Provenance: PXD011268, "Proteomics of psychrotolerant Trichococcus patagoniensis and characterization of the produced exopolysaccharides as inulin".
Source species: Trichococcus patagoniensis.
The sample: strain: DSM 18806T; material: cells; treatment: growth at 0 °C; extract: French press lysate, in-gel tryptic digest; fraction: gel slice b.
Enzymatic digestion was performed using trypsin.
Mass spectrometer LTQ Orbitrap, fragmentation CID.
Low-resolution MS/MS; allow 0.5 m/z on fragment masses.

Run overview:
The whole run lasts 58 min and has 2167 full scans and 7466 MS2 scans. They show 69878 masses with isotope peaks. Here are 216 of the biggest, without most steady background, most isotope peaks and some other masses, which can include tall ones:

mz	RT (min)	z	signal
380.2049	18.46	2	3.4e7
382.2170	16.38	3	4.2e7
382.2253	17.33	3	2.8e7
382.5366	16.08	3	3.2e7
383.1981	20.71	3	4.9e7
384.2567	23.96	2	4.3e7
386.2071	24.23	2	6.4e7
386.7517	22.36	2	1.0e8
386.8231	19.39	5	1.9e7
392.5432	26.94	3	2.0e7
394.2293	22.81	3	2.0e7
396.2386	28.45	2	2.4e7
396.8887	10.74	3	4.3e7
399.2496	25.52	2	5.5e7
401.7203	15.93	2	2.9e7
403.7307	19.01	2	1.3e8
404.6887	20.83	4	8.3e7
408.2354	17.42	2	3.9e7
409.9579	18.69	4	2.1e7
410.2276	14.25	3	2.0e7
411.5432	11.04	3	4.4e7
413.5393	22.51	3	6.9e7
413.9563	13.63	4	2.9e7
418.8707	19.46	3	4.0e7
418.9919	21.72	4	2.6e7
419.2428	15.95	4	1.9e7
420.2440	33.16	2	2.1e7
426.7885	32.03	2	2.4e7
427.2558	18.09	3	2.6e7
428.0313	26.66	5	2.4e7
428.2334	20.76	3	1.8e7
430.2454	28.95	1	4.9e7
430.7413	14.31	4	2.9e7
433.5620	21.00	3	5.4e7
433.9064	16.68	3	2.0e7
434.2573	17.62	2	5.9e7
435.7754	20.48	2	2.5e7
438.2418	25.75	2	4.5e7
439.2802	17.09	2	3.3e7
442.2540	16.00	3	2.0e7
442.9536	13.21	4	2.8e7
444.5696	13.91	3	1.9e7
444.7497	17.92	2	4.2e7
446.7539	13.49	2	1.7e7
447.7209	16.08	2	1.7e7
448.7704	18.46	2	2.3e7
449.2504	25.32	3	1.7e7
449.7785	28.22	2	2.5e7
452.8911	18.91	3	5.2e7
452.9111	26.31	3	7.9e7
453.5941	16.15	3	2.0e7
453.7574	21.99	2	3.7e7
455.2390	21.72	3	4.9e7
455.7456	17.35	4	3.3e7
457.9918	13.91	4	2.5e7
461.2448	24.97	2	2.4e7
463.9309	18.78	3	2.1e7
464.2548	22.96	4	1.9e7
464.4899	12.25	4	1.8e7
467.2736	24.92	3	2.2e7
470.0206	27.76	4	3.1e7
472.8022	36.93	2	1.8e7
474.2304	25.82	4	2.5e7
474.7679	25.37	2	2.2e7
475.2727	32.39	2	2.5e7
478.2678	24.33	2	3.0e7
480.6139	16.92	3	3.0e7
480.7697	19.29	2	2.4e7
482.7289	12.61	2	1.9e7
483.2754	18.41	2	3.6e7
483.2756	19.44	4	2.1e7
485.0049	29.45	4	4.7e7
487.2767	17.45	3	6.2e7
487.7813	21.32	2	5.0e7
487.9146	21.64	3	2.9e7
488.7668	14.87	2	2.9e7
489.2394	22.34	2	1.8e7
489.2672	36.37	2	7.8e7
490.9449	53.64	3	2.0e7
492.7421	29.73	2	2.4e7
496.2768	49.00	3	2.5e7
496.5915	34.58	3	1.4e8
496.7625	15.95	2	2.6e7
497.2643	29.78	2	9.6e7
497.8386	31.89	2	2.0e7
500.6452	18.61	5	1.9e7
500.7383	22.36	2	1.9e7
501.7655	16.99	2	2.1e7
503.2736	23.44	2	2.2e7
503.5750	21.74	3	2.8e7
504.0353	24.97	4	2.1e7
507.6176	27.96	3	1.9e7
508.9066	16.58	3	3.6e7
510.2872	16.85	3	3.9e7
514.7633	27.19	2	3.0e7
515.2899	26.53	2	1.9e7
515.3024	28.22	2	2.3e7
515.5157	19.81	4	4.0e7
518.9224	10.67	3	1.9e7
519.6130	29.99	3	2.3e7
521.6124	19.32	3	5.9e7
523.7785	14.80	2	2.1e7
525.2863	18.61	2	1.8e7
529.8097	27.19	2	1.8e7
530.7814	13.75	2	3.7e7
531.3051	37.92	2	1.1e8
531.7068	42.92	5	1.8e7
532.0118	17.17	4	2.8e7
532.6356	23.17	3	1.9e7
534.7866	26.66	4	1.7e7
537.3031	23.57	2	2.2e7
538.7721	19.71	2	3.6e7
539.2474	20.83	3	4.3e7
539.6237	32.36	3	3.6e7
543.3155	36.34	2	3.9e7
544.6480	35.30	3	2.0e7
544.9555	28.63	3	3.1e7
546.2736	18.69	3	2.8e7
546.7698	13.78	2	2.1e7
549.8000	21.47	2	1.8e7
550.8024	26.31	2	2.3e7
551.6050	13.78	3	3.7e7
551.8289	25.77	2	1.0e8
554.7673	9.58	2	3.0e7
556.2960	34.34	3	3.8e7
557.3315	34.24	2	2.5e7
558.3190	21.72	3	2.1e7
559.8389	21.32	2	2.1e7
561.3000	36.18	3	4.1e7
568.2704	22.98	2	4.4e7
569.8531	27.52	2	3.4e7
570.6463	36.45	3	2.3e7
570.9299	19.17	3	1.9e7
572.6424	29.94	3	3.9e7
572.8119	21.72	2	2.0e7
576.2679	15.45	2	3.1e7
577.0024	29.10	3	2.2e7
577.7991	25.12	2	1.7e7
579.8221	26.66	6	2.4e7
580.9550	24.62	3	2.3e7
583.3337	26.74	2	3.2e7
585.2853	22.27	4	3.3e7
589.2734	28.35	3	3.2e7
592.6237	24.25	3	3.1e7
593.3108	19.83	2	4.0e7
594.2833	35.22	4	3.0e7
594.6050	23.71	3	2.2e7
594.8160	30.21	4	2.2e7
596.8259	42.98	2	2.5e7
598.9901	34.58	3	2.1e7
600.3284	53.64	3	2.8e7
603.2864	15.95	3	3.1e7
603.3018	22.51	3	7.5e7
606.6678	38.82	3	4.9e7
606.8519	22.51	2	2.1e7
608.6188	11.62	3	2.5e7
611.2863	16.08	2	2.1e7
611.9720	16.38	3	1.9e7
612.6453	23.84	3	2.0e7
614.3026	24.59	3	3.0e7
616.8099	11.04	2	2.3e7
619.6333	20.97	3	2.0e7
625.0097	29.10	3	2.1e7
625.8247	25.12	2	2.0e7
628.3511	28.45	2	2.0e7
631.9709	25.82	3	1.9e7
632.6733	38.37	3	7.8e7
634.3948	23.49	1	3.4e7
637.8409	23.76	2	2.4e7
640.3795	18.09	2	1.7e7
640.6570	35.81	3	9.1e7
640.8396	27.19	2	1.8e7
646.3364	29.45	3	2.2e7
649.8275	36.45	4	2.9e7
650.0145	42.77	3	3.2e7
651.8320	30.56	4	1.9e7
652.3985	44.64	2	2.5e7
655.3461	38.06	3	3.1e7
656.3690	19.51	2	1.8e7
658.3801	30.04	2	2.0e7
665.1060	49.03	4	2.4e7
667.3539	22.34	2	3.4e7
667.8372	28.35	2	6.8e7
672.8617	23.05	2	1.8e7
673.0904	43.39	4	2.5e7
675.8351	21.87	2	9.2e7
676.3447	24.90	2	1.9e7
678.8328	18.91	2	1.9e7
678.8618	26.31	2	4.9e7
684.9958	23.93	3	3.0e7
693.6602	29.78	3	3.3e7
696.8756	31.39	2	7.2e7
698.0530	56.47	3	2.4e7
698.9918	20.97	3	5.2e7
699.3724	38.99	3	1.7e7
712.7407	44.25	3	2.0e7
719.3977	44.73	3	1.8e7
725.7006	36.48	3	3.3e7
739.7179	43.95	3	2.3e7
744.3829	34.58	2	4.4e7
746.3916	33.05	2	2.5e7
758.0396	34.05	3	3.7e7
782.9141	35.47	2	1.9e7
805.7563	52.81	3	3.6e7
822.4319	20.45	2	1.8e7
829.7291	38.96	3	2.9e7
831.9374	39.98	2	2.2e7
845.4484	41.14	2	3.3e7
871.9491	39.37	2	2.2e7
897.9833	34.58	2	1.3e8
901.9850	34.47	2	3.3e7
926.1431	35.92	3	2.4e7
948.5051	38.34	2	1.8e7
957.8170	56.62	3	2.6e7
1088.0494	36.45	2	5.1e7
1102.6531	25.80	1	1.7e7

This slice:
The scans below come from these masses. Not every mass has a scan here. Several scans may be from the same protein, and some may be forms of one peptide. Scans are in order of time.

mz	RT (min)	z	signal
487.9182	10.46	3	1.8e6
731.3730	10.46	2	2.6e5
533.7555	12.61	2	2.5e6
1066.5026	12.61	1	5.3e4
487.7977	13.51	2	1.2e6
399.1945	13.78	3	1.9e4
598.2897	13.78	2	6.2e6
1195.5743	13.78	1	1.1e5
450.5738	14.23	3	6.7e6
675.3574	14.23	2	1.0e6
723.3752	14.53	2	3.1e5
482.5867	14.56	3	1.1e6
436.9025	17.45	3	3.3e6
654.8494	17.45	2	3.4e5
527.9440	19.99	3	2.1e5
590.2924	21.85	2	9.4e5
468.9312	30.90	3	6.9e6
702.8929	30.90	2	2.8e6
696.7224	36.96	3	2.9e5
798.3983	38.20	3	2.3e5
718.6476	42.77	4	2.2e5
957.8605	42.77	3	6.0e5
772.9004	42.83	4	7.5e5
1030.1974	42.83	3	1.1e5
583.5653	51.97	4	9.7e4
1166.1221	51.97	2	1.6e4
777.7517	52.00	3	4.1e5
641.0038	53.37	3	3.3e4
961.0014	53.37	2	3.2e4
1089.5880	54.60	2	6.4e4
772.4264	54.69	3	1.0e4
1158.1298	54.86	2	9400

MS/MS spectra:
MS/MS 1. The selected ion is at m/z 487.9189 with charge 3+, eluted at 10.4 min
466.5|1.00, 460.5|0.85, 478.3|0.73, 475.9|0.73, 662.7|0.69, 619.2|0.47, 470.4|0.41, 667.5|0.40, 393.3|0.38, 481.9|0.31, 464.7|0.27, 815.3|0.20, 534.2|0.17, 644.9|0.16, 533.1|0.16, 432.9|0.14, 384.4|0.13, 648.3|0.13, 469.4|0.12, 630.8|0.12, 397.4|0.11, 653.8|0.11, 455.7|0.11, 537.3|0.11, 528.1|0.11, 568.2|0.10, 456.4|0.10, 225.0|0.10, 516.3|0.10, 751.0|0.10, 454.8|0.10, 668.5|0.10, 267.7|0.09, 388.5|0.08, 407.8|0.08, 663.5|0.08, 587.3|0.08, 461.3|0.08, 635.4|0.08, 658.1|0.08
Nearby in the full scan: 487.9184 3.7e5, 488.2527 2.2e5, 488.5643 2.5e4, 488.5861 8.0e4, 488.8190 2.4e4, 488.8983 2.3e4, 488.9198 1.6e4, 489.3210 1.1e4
First choice: HSTAHLM[Oxidation]AHALTR
Match confidence: very strong, 99%
Ions assigned:
267.7,b5(2+)
460.5,y4
464.7,y8(2+)
481.9,precursor-H2O(3+)
516.3,b5-H2O
534.2,b5
537.3,b10(2+)
619.2,y11(2+)
635.4,b12-H2O(2+)
662.7,y12(2+)
815.3,y7

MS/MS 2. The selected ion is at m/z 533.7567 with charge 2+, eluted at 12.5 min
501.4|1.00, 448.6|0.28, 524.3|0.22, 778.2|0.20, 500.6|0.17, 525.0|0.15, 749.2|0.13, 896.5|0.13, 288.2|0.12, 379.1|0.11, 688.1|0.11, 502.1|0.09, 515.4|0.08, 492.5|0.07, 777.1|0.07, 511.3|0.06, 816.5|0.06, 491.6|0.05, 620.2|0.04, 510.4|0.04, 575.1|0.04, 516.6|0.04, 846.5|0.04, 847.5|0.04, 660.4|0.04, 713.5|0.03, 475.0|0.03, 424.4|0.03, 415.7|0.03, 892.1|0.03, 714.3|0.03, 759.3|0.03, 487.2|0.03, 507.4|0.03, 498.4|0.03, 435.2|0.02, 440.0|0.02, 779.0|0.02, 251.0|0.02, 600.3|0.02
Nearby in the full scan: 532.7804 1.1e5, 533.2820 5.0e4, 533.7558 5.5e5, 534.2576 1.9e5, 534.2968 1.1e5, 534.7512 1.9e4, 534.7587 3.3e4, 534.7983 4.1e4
First choice: AVM[Oxidation]EQLGM[Oxidation]R
Match confidence: very strong, 99%
Ions assigned:
379.1,y3
448.6,y7(2+)
475.0,y4-NH3
575.1,b5
620.2,y5
688.1,b6
749.2,y6
892.1,b8
896.5,y7

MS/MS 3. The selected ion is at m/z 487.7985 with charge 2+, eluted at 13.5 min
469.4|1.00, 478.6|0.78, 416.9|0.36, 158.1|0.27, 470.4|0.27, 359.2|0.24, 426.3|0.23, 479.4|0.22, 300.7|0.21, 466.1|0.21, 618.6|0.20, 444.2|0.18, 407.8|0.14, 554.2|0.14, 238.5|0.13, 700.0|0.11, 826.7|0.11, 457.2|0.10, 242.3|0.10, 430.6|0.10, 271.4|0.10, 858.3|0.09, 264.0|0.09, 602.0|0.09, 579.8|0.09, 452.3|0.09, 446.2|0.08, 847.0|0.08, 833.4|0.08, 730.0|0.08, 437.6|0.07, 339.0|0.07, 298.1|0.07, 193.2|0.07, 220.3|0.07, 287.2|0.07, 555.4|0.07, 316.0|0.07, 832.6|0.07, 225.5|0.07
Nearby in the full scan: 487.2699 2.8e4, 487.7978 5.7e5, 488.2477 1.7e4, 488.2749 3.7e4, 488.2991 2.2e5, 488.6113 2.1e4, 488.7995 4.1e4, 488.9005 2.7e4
First choice: AATIETLKK
Match confidence: weak, 55%
Ions assigned:
416.9,y7(2+)
452.3,y8(2+)
478.6,precursor-H2O(2+)
618.6,y5
832.6,y7

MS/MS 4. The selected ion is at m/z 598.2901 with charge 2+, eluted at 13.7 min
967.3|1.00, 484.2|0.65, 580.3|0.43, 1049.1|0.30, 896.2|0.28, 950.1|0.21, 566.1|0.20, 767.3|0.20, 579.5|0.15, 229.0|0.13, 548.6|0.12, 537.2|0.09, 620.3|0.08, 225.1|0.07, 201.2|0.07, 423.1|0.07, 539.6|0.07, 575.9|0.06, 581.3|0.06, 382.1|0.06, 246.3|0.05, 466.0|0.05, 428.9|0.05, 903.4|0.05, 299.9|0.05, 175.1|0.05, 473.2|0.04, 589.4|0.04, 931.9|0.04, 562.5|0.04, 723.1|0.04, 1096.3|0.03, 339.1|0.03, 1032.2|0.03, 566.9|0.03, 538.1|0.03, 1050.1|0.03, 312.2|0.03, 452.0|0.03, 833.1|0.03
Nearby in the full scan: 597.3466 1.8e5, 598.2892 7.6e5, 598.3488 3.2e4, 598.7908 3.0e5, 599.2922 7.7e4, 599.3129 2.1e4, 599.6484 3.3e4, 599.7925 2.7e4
First choice: VEAEM[Oxidation]M[Oxidation]NIVK
Match confidence: very strong, 99%
Ions assigned:
229.0,b2
299.9,b3
428.9,b4
473.2,y4
484.2,y8(2+)
548.6,y9(2+)
575.9,b5
620.3,y5
723.1,b6
767.3,y6
896.2,y7
950.1,b8
967.3,y8
1032.2,b9-NH3
1049.1,b9
1050.1,b9+i
1096.3,y9

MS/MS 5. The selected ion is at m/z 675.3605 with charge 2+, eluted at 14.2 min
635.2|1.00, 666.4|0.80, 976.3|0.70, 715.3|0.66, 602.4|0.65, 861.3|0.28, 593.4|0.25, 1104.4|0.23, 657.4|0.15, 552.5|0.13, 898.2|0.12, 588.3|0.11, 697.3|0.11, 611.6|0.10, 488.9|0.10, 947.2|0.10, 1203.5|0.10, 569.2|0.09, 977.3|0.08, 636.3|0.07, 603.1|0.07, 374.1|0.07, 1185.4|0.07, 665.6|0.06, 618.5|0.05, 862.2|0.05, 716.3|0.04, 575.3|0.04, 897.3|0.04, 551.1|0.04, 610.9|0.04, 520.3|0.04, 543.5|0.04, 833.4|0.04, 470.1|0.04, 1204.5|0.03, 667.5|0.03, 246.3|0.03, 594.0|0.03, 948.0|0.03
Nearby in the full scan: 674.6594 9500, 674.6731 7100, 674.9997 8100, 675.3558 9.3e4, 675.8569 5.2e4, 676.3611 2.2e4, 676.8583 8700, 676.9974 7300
First choice: LSYRDPEDKVK
Match confidence: very strong, 99%
Ions assigned:
246.3,y2
374.1,y3
488.9,b8(2+)
520.3,b4
575.3,y9(2+)
593.4,b10-H2O(2+)
602.4,b10(2+)
635.2,b5
636.3,b5+i
666.4,precursor-H2O(2+)
697.3,y6-H2O
715.3,y6
716.3,y6+i
861.3,b7
862.2,b7+i
976.3,b8
977.3,b8+i
1104.4,b9
1185.4,b10-H2O
1203.5,b10
1204.5,b10+i

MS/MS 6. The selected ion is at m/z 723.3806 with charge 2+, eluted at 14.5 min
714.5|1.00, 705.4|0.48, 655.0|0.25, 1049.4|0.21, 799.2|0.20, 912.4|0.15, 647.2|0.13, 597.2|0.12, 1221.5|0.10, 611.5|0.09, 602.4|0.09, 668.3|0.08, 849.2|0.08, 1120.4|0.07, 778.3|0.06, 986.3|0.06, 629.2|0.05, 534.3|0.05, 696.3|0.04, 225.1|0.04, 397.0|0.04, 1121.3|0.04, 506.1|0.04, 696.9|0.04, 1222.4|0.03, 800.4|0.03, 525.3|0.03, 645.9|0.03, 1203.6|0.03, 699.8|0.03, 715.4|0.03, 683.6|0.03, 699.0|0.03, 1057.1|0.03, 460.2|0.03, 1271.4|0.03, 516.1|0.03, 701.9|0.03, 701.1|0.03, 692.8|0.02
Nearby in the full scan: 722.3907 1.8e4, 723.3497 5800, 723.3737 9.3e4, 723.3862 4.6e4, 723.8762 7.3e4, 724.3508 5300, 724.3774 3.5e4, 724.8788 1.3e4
Relative to scan 1, this peptide measures about 15.99 Da lighter. Recurring here: that scan's y4. Shifted by that mass, divided by the ion's charge: scan 1's y7 to 799.2, y11(2+) to 611.5, y12(2+) to 655.0.
First choice: HSTAHLMAHALTR
Match confidence: very strong, 99%
Ions assigned:
397.0,b4
460.2,y4
506.1,a5
516.1,b5-H2O
525.3,y9(2+)
597.2,y5
602.4,y11-H2O(2+)
611.5,y11(2+)
629.2,b6-H2O
647.2,b6
655.0,y12(2+)
668.3,y6
714.5,precursor-H2O(2+)
778.3,b7
799.2,y7
849.2,b8
912.4,y8
986.3,b9
1049.4,y9
1120.4,y10
1121.3,y10+i
1203.6,y11-H2O
1221.5,y11
1222.4,y11+i
1271.4,b12

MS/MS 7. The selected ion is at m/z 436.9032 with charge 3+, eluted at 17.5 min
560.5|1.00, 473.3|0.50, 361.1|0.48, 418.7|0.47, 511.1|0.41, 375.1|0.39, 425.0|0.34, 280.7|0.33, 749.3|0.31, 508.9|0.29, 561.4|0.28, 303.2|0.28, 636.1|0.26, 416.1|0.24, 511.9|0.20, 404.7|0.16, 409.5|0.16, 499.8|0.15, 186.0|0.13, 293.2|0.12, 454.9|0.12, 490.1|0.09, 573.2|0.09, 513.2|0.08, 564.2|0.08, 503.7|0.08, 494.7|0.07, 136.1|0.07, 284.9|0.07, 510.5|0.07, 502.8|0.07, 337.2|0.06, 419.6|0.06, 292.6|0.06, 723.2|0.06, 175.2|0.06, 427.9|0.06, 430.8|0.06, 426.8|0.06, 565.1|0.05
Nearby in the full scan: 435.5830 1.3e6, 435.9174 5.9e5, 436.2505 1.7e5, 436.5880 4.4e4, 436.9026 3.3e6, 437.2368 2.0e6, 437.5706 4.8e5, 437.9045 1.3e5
First choice: YEKSGALSGLQR
Match confidence: very strong, 99%
Ions assigned:
175.2,y1
280.7,y5(2+)
293.2,b2
303.2,y2
337.2,y6(2+)
375.1,b7(2+)
416.1,y3
418.7,b8(2+)
473.3,y4
490.1,b4-H2O
494.7,b10-H2O(2+)
499.8,y10-H2O(2+)
503.7,b10(2+)
508.9,y10(2+)
560.5,y5
561.4,y5+i
573.2,y11(2+)
636.1,b6
749.3,b7

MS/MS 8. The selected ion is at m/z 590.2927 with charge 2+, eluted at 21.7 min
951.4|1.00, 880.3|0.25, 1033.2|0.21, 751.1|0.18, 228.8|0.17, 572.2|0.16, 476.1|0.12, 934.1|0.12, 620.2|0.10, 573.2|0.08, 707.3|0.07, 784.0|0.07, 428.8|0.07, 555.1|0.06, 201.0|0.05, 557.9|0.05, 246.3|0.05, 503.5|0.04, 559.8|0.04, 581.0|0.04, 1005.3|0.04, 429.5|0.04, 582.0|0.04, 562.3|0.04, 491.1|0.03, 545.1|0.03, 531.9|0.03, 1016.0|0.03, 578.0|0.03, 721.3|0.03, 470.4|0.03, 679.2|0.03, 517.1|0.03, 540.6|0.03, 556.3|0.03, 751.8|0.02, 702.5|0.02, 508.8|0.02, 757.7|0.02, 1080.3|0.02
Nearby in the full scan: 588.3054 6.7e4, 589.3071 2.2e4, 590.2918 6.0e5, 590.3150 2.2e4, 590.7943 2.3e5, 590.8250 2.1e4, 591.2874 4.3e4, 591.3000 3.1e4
Against scan 4, this peptide measures about 15.99 Da lighter. The peaks in common include that scan's b2 and y5. Shifted by that mass: scan 4's b6 to 707.3, b8 to 934.1, b9 to 1033.2, y6 to 751.1, y7 to 880.3.
First choice: VEAEMM[Oxidation]NIVK
Match confidence: strong, 95%
Ions assigned:
201.0,a2
228.8,b2
476.1,y8(2+)
540.6,y9(2+)
620.2,y5
707.3,b6
751.1,y6
880.3,y7
934.1,b8
951.4,y8
1005.3,a9
1033.2,b9
1080.3,y9

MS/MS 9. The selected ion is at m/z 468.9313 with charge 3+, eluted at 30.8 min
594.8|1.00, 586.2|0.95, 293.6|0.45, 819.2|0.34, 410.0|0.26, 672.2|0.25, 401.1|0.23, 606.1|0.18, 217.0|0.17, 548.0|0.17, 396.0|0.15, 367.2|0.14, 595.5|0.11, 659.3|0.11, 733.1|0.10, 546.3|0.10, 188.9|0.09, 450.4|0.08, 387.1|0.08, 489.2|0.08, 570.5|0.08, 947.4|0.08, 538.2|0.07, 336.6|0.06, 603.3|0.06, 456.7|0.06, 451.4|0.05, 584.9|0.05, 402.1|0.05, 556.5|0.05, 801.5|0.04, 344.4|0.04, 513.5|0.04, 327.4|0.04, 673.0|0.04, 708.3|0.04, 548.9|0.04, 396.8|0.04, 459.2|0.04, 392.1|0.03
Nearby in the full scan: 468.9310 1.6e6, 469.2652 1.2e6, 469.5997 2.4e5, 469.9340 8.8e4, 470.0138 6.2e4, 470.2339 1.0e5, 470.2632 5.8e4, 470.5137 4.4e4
First choice: SEIKITFPDGAVK
Match confidence: very strong, 99%
Ions assigned:
188.9,a2
217.0,b2
293.6,y6(2+)
336.6,b6(2+)
367.2,y7(2+)
401.1,b7-H2O(2+)
410.0,b7(2+)
489.2,y5
538.2,y10(2+)
586.2,y6
594.8,y11(2+)
659.3,y12(2+)
672.2,b6
673.0,b6+i
733.1,y7
819.2,b7
947.4,y9

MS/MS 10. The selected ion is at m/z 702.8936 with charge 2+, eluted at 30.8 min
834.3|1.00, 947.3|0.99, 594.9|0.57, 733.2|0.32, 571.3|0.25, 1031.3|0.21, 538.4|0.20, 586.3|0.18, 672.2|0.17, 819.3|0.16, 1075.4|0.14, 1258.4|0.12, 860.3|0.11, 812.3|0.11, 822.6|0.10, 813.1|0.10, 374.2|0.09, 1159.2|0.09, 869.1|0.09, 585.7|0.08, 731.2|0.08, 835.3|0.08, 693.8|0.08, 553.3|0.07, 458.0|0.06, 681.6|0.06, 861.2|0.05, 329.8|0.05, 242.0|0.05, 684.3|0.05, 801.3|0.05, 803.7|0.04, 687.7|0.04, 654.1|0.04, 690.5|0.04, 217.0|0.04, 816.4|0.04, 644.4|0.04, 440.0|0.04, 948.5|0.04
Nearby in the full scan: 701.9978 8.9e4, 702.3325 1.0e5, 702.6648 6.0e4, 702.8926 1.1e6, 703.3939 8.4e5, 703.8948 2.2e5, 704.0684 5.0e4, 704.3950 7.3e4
Same neutral mass as scan 9, at another charge and at about the same time. Shared peaks include that scan's b2, b6, b7, y6, y7, y9, y10(2+) and y11(2+).
First choice: SEIKITFPDGAVK
Match confidence: very strong, 99%
Ions assigned:
217.0,b2
329.8,b3
374.2,y4
440.0,b4-H2O
458.0,b4
538.4,y10(2+)
553.3,b5-H2O
571.3,b5
585.7,y11-H2O(2+)
586.3,y6
594.9,y11(2+)
654.1,b6-H2O
672.2,b6
693.8,precursor-H2O(2+)
733.2,y7
801.3,b7-H2O
816.4,y8-H2O
819.3,b7
834.3,y8
835.3,y8+i
947.3,y9
1031.3,b9
1075.4,y10
1159.2,b11
1258.4,b12

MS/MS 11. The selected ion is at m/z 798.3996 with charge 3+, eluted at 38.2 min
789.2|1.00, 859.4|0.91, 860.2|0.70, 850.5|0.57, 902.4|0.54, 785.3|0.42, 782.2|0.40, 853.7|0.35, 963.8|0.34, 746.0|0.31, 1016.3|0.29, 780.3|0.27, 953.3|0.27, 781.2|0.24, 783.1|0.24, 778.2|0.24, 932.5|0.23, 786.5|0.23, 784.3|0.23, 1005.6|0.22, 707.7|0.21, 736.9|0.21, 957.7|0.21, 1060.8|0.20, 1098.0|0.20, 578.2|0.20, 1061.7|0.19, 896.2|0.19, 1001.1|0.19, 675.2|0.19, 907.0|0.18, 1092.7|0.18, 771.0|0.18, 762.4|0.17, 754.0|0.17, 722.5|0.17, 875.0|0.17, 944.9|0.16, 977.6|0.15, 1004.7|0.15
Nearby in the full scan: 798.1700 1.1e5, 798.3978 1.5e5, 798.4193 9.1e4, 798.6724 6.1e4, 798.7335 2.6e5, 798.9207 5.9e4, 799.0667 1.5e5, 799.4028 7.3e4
First choice: SMGVSTIINGGQTMNPSTEDILK
Match confidence: weak, 60%
Ions assigned:
746.0,y14(2+)
789.2,b8
859.4,y16(2+)
902.4,y8
953.3,b19(2+)
1016.3,y9

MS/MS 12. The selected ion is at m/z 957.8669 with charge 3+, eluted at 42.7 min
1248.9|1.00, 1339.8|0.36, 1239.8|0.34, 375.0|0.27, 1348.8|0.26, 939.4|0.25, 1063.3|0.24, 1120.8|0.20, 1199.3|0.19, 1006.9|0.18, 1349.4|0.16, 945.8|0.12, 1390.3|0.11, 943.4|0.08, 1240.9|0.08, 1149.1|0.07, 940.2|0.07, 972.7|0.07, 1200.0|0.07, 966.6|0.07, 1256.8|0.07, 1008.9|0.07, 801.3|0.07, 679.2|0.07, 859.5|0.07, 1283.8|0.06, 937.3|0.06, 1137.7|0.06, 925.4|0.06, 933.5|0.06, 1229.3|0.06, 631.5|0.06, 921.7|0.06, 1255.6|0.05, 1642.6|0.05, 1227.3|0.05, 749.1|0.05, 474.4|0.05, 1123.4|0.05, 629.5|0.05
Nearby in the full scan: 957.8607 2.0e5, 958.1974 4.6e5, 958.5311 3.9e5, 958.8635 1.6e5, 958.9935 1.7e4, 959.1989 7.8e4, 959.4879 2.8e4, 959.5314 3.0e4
First choice: ASQTQKIPYQLVIGDQELLNGTVTVR
Match confidence: strong, 90%
Ions assigned:
375.0,y3
474.4,y4
749.1,y14-H2O(2+)
859.5,y8
972.7,y9
1006.9,b18(2+)
1063.3,b19(2+)
1120.8,b20(2+)
1149.1,b21(2+)
1199.3,b22(2+)
1248.9,b23(2+)
1339.8,b12-H2O
1349.4,b25(2+)

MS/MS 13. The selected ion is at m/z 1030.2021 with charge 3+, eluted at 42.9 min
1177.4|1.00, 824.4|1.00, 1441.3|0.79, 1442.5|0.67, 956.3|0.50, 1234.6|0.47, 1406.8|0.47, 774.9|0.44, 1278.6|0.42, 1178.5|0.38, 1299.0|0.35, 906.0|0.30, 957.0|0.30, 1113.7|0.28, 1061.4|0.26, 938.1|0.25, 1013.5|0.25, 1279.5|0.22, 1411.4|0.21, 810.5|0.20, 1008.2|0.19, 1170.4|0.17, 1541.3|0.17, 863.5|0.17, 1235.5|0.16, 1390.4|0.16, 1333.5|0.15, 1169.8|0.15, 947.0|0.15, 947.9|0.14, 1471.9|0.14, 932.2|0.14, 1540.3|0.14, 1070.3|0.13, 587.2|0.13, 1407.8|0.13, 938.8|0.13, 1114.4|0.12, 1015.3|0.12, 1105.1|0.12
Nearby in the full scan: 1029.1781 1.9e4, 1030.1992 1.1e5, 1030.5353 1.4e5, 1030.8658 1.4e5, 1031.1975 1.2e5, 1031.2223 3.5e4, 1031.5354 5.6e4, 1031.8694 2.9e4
First choice: YITDKEISLGYQHVYTPIMANVELYK
Match confidence: very strong, 99%
Ions assigned:
774.9,b13(2+)
824.4,b14(2+)
863.5,b7
906.0,b15(2+)
932.2,b8-H2O or y24-H2O(3+)
938.1,y24(3+)
956.3,b16(2+)
1013.5,y17(2+)
1070.3,y18(2+)
1113.7,y19(2+)
1170.4,y20(2+)
1177.4,y10
1178.5,y10+i
1234.6,y21(2+)
1278.6,y11
1279.5,y11+i
1299.0,y22(2+)
1333.5,b23(2+)
1390.4,b24(2+)
1406.8,y24(2+)
1411.4,b12
1441.3,y12
1442.5,y12+i
1471.9,b25(2+)

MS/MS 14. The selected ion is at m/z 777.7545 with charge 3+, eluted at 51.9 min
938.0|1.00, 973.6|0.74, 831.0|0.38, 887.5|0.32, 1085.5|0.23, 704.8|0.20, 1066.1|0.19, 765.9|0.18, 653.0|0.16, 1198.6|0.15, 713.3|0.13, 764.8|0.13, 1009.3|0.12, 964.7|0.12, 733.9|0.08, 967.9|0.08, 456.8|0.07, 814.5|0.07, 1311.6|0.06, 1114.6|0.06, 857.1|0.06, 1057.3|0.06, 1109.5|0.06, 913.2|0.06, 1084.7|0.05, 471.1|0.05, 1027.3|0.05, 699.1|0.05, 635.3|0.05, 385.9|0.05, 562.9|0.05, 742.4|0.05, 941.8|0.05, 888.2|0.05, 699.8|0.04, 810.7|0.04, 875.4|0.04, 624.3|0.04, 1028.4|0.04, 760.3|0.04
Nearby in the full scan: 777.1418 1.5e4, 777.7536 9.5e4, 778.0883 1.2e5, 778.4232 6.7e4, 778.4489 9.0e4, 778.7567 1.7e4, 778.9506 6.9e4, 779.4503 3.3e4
First choice: LSNAATIDQLGSDLAKGLLM[Oxidation]GAR
Match confidence: very strong, 99%
Ions assigned:
624.3,y12(2+)
653.0,y13(2+)
764.8,y15-H2O(2+)
831.0,y16(2+)
887.5,y17(2+)
938.0,y18(2+)
941.8,b19(2+)
964.7,y19-H2O(2+)
973.6,y19(2+)
1009.3,y20(2+)
1057.3,y21-H2O(2+)
1066.1,y21(2+)
1084.7,b11

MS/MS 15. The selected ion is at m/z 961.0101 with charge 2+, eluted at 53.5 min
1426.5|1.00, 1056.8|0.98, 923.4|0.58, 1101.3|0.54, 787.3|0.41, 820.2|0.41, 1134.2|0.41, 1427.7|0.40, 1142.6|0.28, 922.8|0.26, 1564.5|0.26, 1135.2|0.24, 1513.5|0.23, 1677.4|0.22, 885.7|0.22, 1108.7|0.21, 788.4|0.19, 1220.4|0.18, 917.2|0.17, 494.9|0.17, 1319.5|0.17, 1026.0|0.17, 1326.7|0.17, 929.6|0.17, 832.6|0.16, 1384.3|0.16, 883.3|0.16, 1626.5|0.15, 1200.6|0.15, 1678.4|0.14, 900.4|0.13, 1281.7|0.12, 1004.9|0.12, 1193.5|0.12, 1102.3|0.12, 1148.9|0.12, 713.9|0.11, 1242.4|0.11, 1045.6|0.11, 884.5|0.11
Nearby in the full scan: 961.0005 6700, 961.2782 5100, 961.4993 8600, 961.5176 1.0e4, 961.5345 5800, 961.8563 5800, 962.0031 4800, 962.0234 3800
First choice: FM[Oxidation]ISPEVGSGLPFWLPK
Match confidence: very strong, 99%
Ions assigned:
494.9,b4
713.9,y13(2+)
787.3,y6
788.4,y6+i
820.2,b7
883.3,y7-NH3
900.4,y7
1101.3,y10
1102.3,y10+i
1134.2,b11
1135.2,b11+i
1200.6,y11
1426.5,y13
1427.7,y13+i
1513.5,y14
1564.5,b14
1626.5,y15
1677.4,b15
1678.4,b15+i

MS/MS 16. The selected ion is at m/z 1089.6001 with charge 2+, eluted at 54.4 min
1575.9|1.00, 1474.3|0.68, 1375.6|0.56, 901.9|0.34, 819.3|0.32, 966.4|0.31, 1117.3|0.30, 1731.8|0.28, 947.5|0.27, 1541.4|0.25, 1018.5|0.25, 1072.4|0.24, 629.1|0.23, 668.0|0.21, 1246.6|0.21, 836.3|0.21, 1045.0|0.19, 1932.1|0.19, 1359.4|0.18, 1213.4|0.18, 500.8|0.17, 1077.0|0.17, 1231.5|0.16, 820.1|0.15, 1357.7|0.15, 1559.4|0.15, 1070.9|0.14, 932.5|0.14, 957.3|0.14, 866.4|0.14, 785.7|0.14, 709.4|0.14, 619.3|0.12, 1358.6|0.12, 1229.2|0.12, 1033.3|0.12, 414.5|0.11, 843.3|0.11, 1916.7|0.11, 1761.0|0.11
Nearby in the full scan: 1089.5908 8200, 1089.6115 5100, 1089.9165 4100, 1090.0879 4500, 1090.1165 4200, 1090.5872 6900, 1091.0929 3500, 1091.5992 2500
First choice: VFEAGVTVEEVAKSISNSLAK
Match confidence: very strong, 99%
Ions assigned:
500.8,y10-H2O(2+)
619.3,y6
819.3,y8
866.4,y17(2+)
901.9,y18(2+)
932.5,b9
947.5,y9
966.4,y19(2+)
1018.5,y10
1231.5,b12
1246.6,y12
1357.7,y13-H2O
1375.6,y13
1575.9,y15
1731.8,y17
1932.1,y19

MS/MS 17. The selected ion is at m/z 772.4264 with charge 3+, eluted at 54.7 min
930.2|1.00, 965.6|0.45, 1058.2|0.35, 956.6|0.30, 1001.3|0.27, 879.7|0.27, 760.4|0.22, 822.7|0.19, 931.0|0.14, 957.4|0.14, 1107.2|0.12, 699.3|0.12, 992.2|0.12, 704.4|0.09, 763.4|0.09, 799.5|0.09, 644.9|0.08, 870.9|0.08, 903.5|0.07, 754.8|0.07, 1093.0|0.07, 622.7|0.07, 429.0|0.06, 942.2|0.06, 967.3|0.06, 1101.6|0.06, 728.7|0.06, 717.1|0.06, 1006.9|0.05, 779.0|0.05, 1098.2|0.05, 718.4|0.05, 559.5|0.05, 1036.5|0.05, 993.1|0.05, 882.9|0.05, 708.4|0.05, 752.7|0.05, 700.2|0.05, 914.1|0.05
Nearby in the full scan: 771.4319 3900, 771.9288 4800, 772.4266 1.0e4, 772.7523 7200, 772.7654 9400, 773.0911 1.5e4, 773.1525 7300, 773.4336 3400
Compared with scan 14, the neutral mass is about 15.98 Da lighter. Shifted by that mass, divided by the ion's charge: scan 14's y13(2+) to 644.9, y17(2+) to 879.7, y18(2+) to 930.2, y19(2+) to 965.6, y20(2+) to 1001.3.
First choice: LSNAATIDQLGSDLAKGLLMGAR
Match confidence: very strong, 99%
Ions assigned:
644.9,y13(2+)
699.3,y7-H2O
700.2,y7-H2O+i
879.7,y17(2+)
930.2,y18(2+)
956.6,y19-H2O(2+)
965.6,y19(2+)
992.2,y20-H2O(2+)
1001.3,y20(2+)
1058.2,y21(2+)
1101.6,y22(2+)

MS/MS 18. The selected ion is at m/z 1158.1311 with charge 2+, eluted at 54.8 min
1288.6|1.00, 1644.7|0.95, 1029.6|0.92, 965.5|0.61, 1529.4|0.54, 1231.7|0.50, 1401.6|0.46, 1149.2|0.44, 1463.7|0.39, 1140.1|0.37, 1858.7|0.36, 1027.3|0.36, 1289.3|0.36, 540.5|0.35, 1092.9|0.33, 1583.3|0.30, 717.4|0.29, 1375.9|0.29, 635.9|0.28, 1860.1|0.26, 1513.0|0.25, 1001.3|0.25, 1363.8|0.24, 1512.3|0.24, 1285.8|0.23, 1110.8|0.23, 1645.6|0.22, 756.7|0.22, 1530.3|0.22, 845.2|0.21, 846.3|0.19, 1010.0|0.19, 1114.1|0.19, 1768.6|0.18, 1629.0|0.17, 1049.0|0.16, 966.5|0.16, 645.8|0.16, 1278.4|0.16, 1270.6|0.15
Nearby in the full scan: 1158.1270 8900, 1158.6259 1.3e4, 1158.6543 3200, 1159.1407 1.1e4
First choice: LSNAATIDQLGSDLAKGLLMGAR
Match confidence: very strong, 99%
Ions assigned:
635.9,y13-H2O(2+)
717.4,y7
845.2,y8
965.5,y19(2+)
1001.3,y20(2+)
1027.3,b10
1029.6,y10
1049.0,y21-H2O(2+)
1149.2,precursor-H2O(2+)
1231.7,y12
1270.6,y13-H2O
1288.6,y13
1401.6,y14
1529.4,y15
1530.3,y15+i
1644.7,y16
1645.6,y16+i
1768.6,b18
1858.7,y18

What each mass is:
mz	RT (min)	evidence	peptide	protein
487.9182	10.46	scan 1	HSTAHLM[Oxidation]AHALTR	thrS
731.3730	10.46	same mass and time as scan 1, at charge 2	HSTAHLM[Oxidation]AHALTR	thrS
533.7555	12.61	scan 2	AVM[Oxidation]EQLGM[Oxidation]R	thrS
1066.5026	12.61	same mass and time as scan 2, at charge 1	AVM[Oxidation]EQLGM[Oxidation]R	thrS
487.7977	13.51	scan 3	AATIETLKK (uncertain)	DhaL domain-containing protein (A0A2T5IAE7), if the peptide is right
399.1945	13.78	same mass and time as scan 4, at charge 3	VEAEM[Oxidation]M[Oxidation]NIVK	thrS
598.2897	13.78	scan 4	VEAEM[Oxidation]M[Oxidation]NIVK	thrS
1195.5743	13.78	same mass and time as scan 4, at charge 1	VEAEM[Oxidation]M[Oxidation]NIVK	thrS
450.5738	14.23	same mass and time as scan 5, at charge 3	LSYRDPEDKVK	thrS
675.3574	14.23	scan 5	LSYRDPEDKVK	thrS
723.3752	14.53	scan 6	HSTAHLMAHALTR	thrS
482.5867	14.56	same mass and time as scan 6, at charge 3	HSTAHLMAHALTR	thrS
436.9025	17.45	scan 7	YEKSGALSGLQR	thrS
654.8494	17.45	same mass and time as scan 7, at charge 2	YEKSGALSGLQR	thrS
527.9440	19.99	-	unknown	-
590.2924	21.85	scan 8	VEAEMM[Oxidation]NIVK	thrS
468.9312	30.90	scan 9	SEIKITFPDGAVK	thrS
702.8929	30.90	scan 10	SEIKITFPDGAVK	thrS
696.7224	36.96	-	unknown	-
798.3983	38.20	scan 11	SMGVSTIINGGQTMNPSTEDILK (uncertain)	DhaL domain-containing protein (A0A2T5IAE7), if the peptide is right
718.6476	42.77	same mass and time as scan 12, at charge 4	ASQTQKIPYQLVIGDQELLNGTVTVR	thrS
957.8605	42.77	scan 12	ASQTQKIPYQLVIGDQELLNGTVTVR	thrS
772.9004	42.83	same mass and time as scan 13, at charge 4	YITDKEISLGYQHVYTPIMANVELYK	thrS
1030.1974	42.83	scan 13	YITDKEISLGYQHVYTPIMANVELYK	thrS
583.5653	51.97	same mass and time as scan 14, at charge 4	LSNAATIDQLGSDLAKGLLM[Oxidation]GAR	DhaL domain-containing protein (A0A2T5IAE7)
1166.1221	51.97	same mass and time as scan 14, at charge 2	LSNAATIDQLGSDLAKGLLM[Oxidation]GAR	DhaL domain-containing protein (A0A2T5IAE7)
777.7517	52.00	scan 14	LSNAATIDQLGSDLAKGLLM[Oxidation]GAR	DhaL domain-containing protein (A0A2T5IAE7)
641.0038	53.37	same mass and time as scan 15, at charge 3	FM[Oxidation]ISPEVGSGLPFWLPK	thrS
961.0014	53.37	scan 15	FM[Oxidation]ISPEVGSGLPFWLPK	thrS
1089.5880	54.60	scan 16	VFEAGVTVEEVAKSISNSLAK	thrS
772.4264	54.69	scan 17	LSNAATIDQLGSDLAKGLLMGAR	DhaL domain-containing protein (A0A2T5IAE7)
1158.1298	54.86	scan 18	LSNAATIDQLGSDLAKGLLMGAR	DhaL domain-containing protein (A0A2T5IAE7)

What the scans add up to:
- Scans 1, 2, 4, 5, 6, 7, 8, 9, 10, 12, 13, 15 and 16: 10 peptides of Threonine--tRNA ligase (thrS, A0A2T5IQX5). These scans cover residues 2-35, 75-87, 122-131, 253-269, 280-305, 366-377, 422-432, 568-576 and 592-617 of its 644 residues.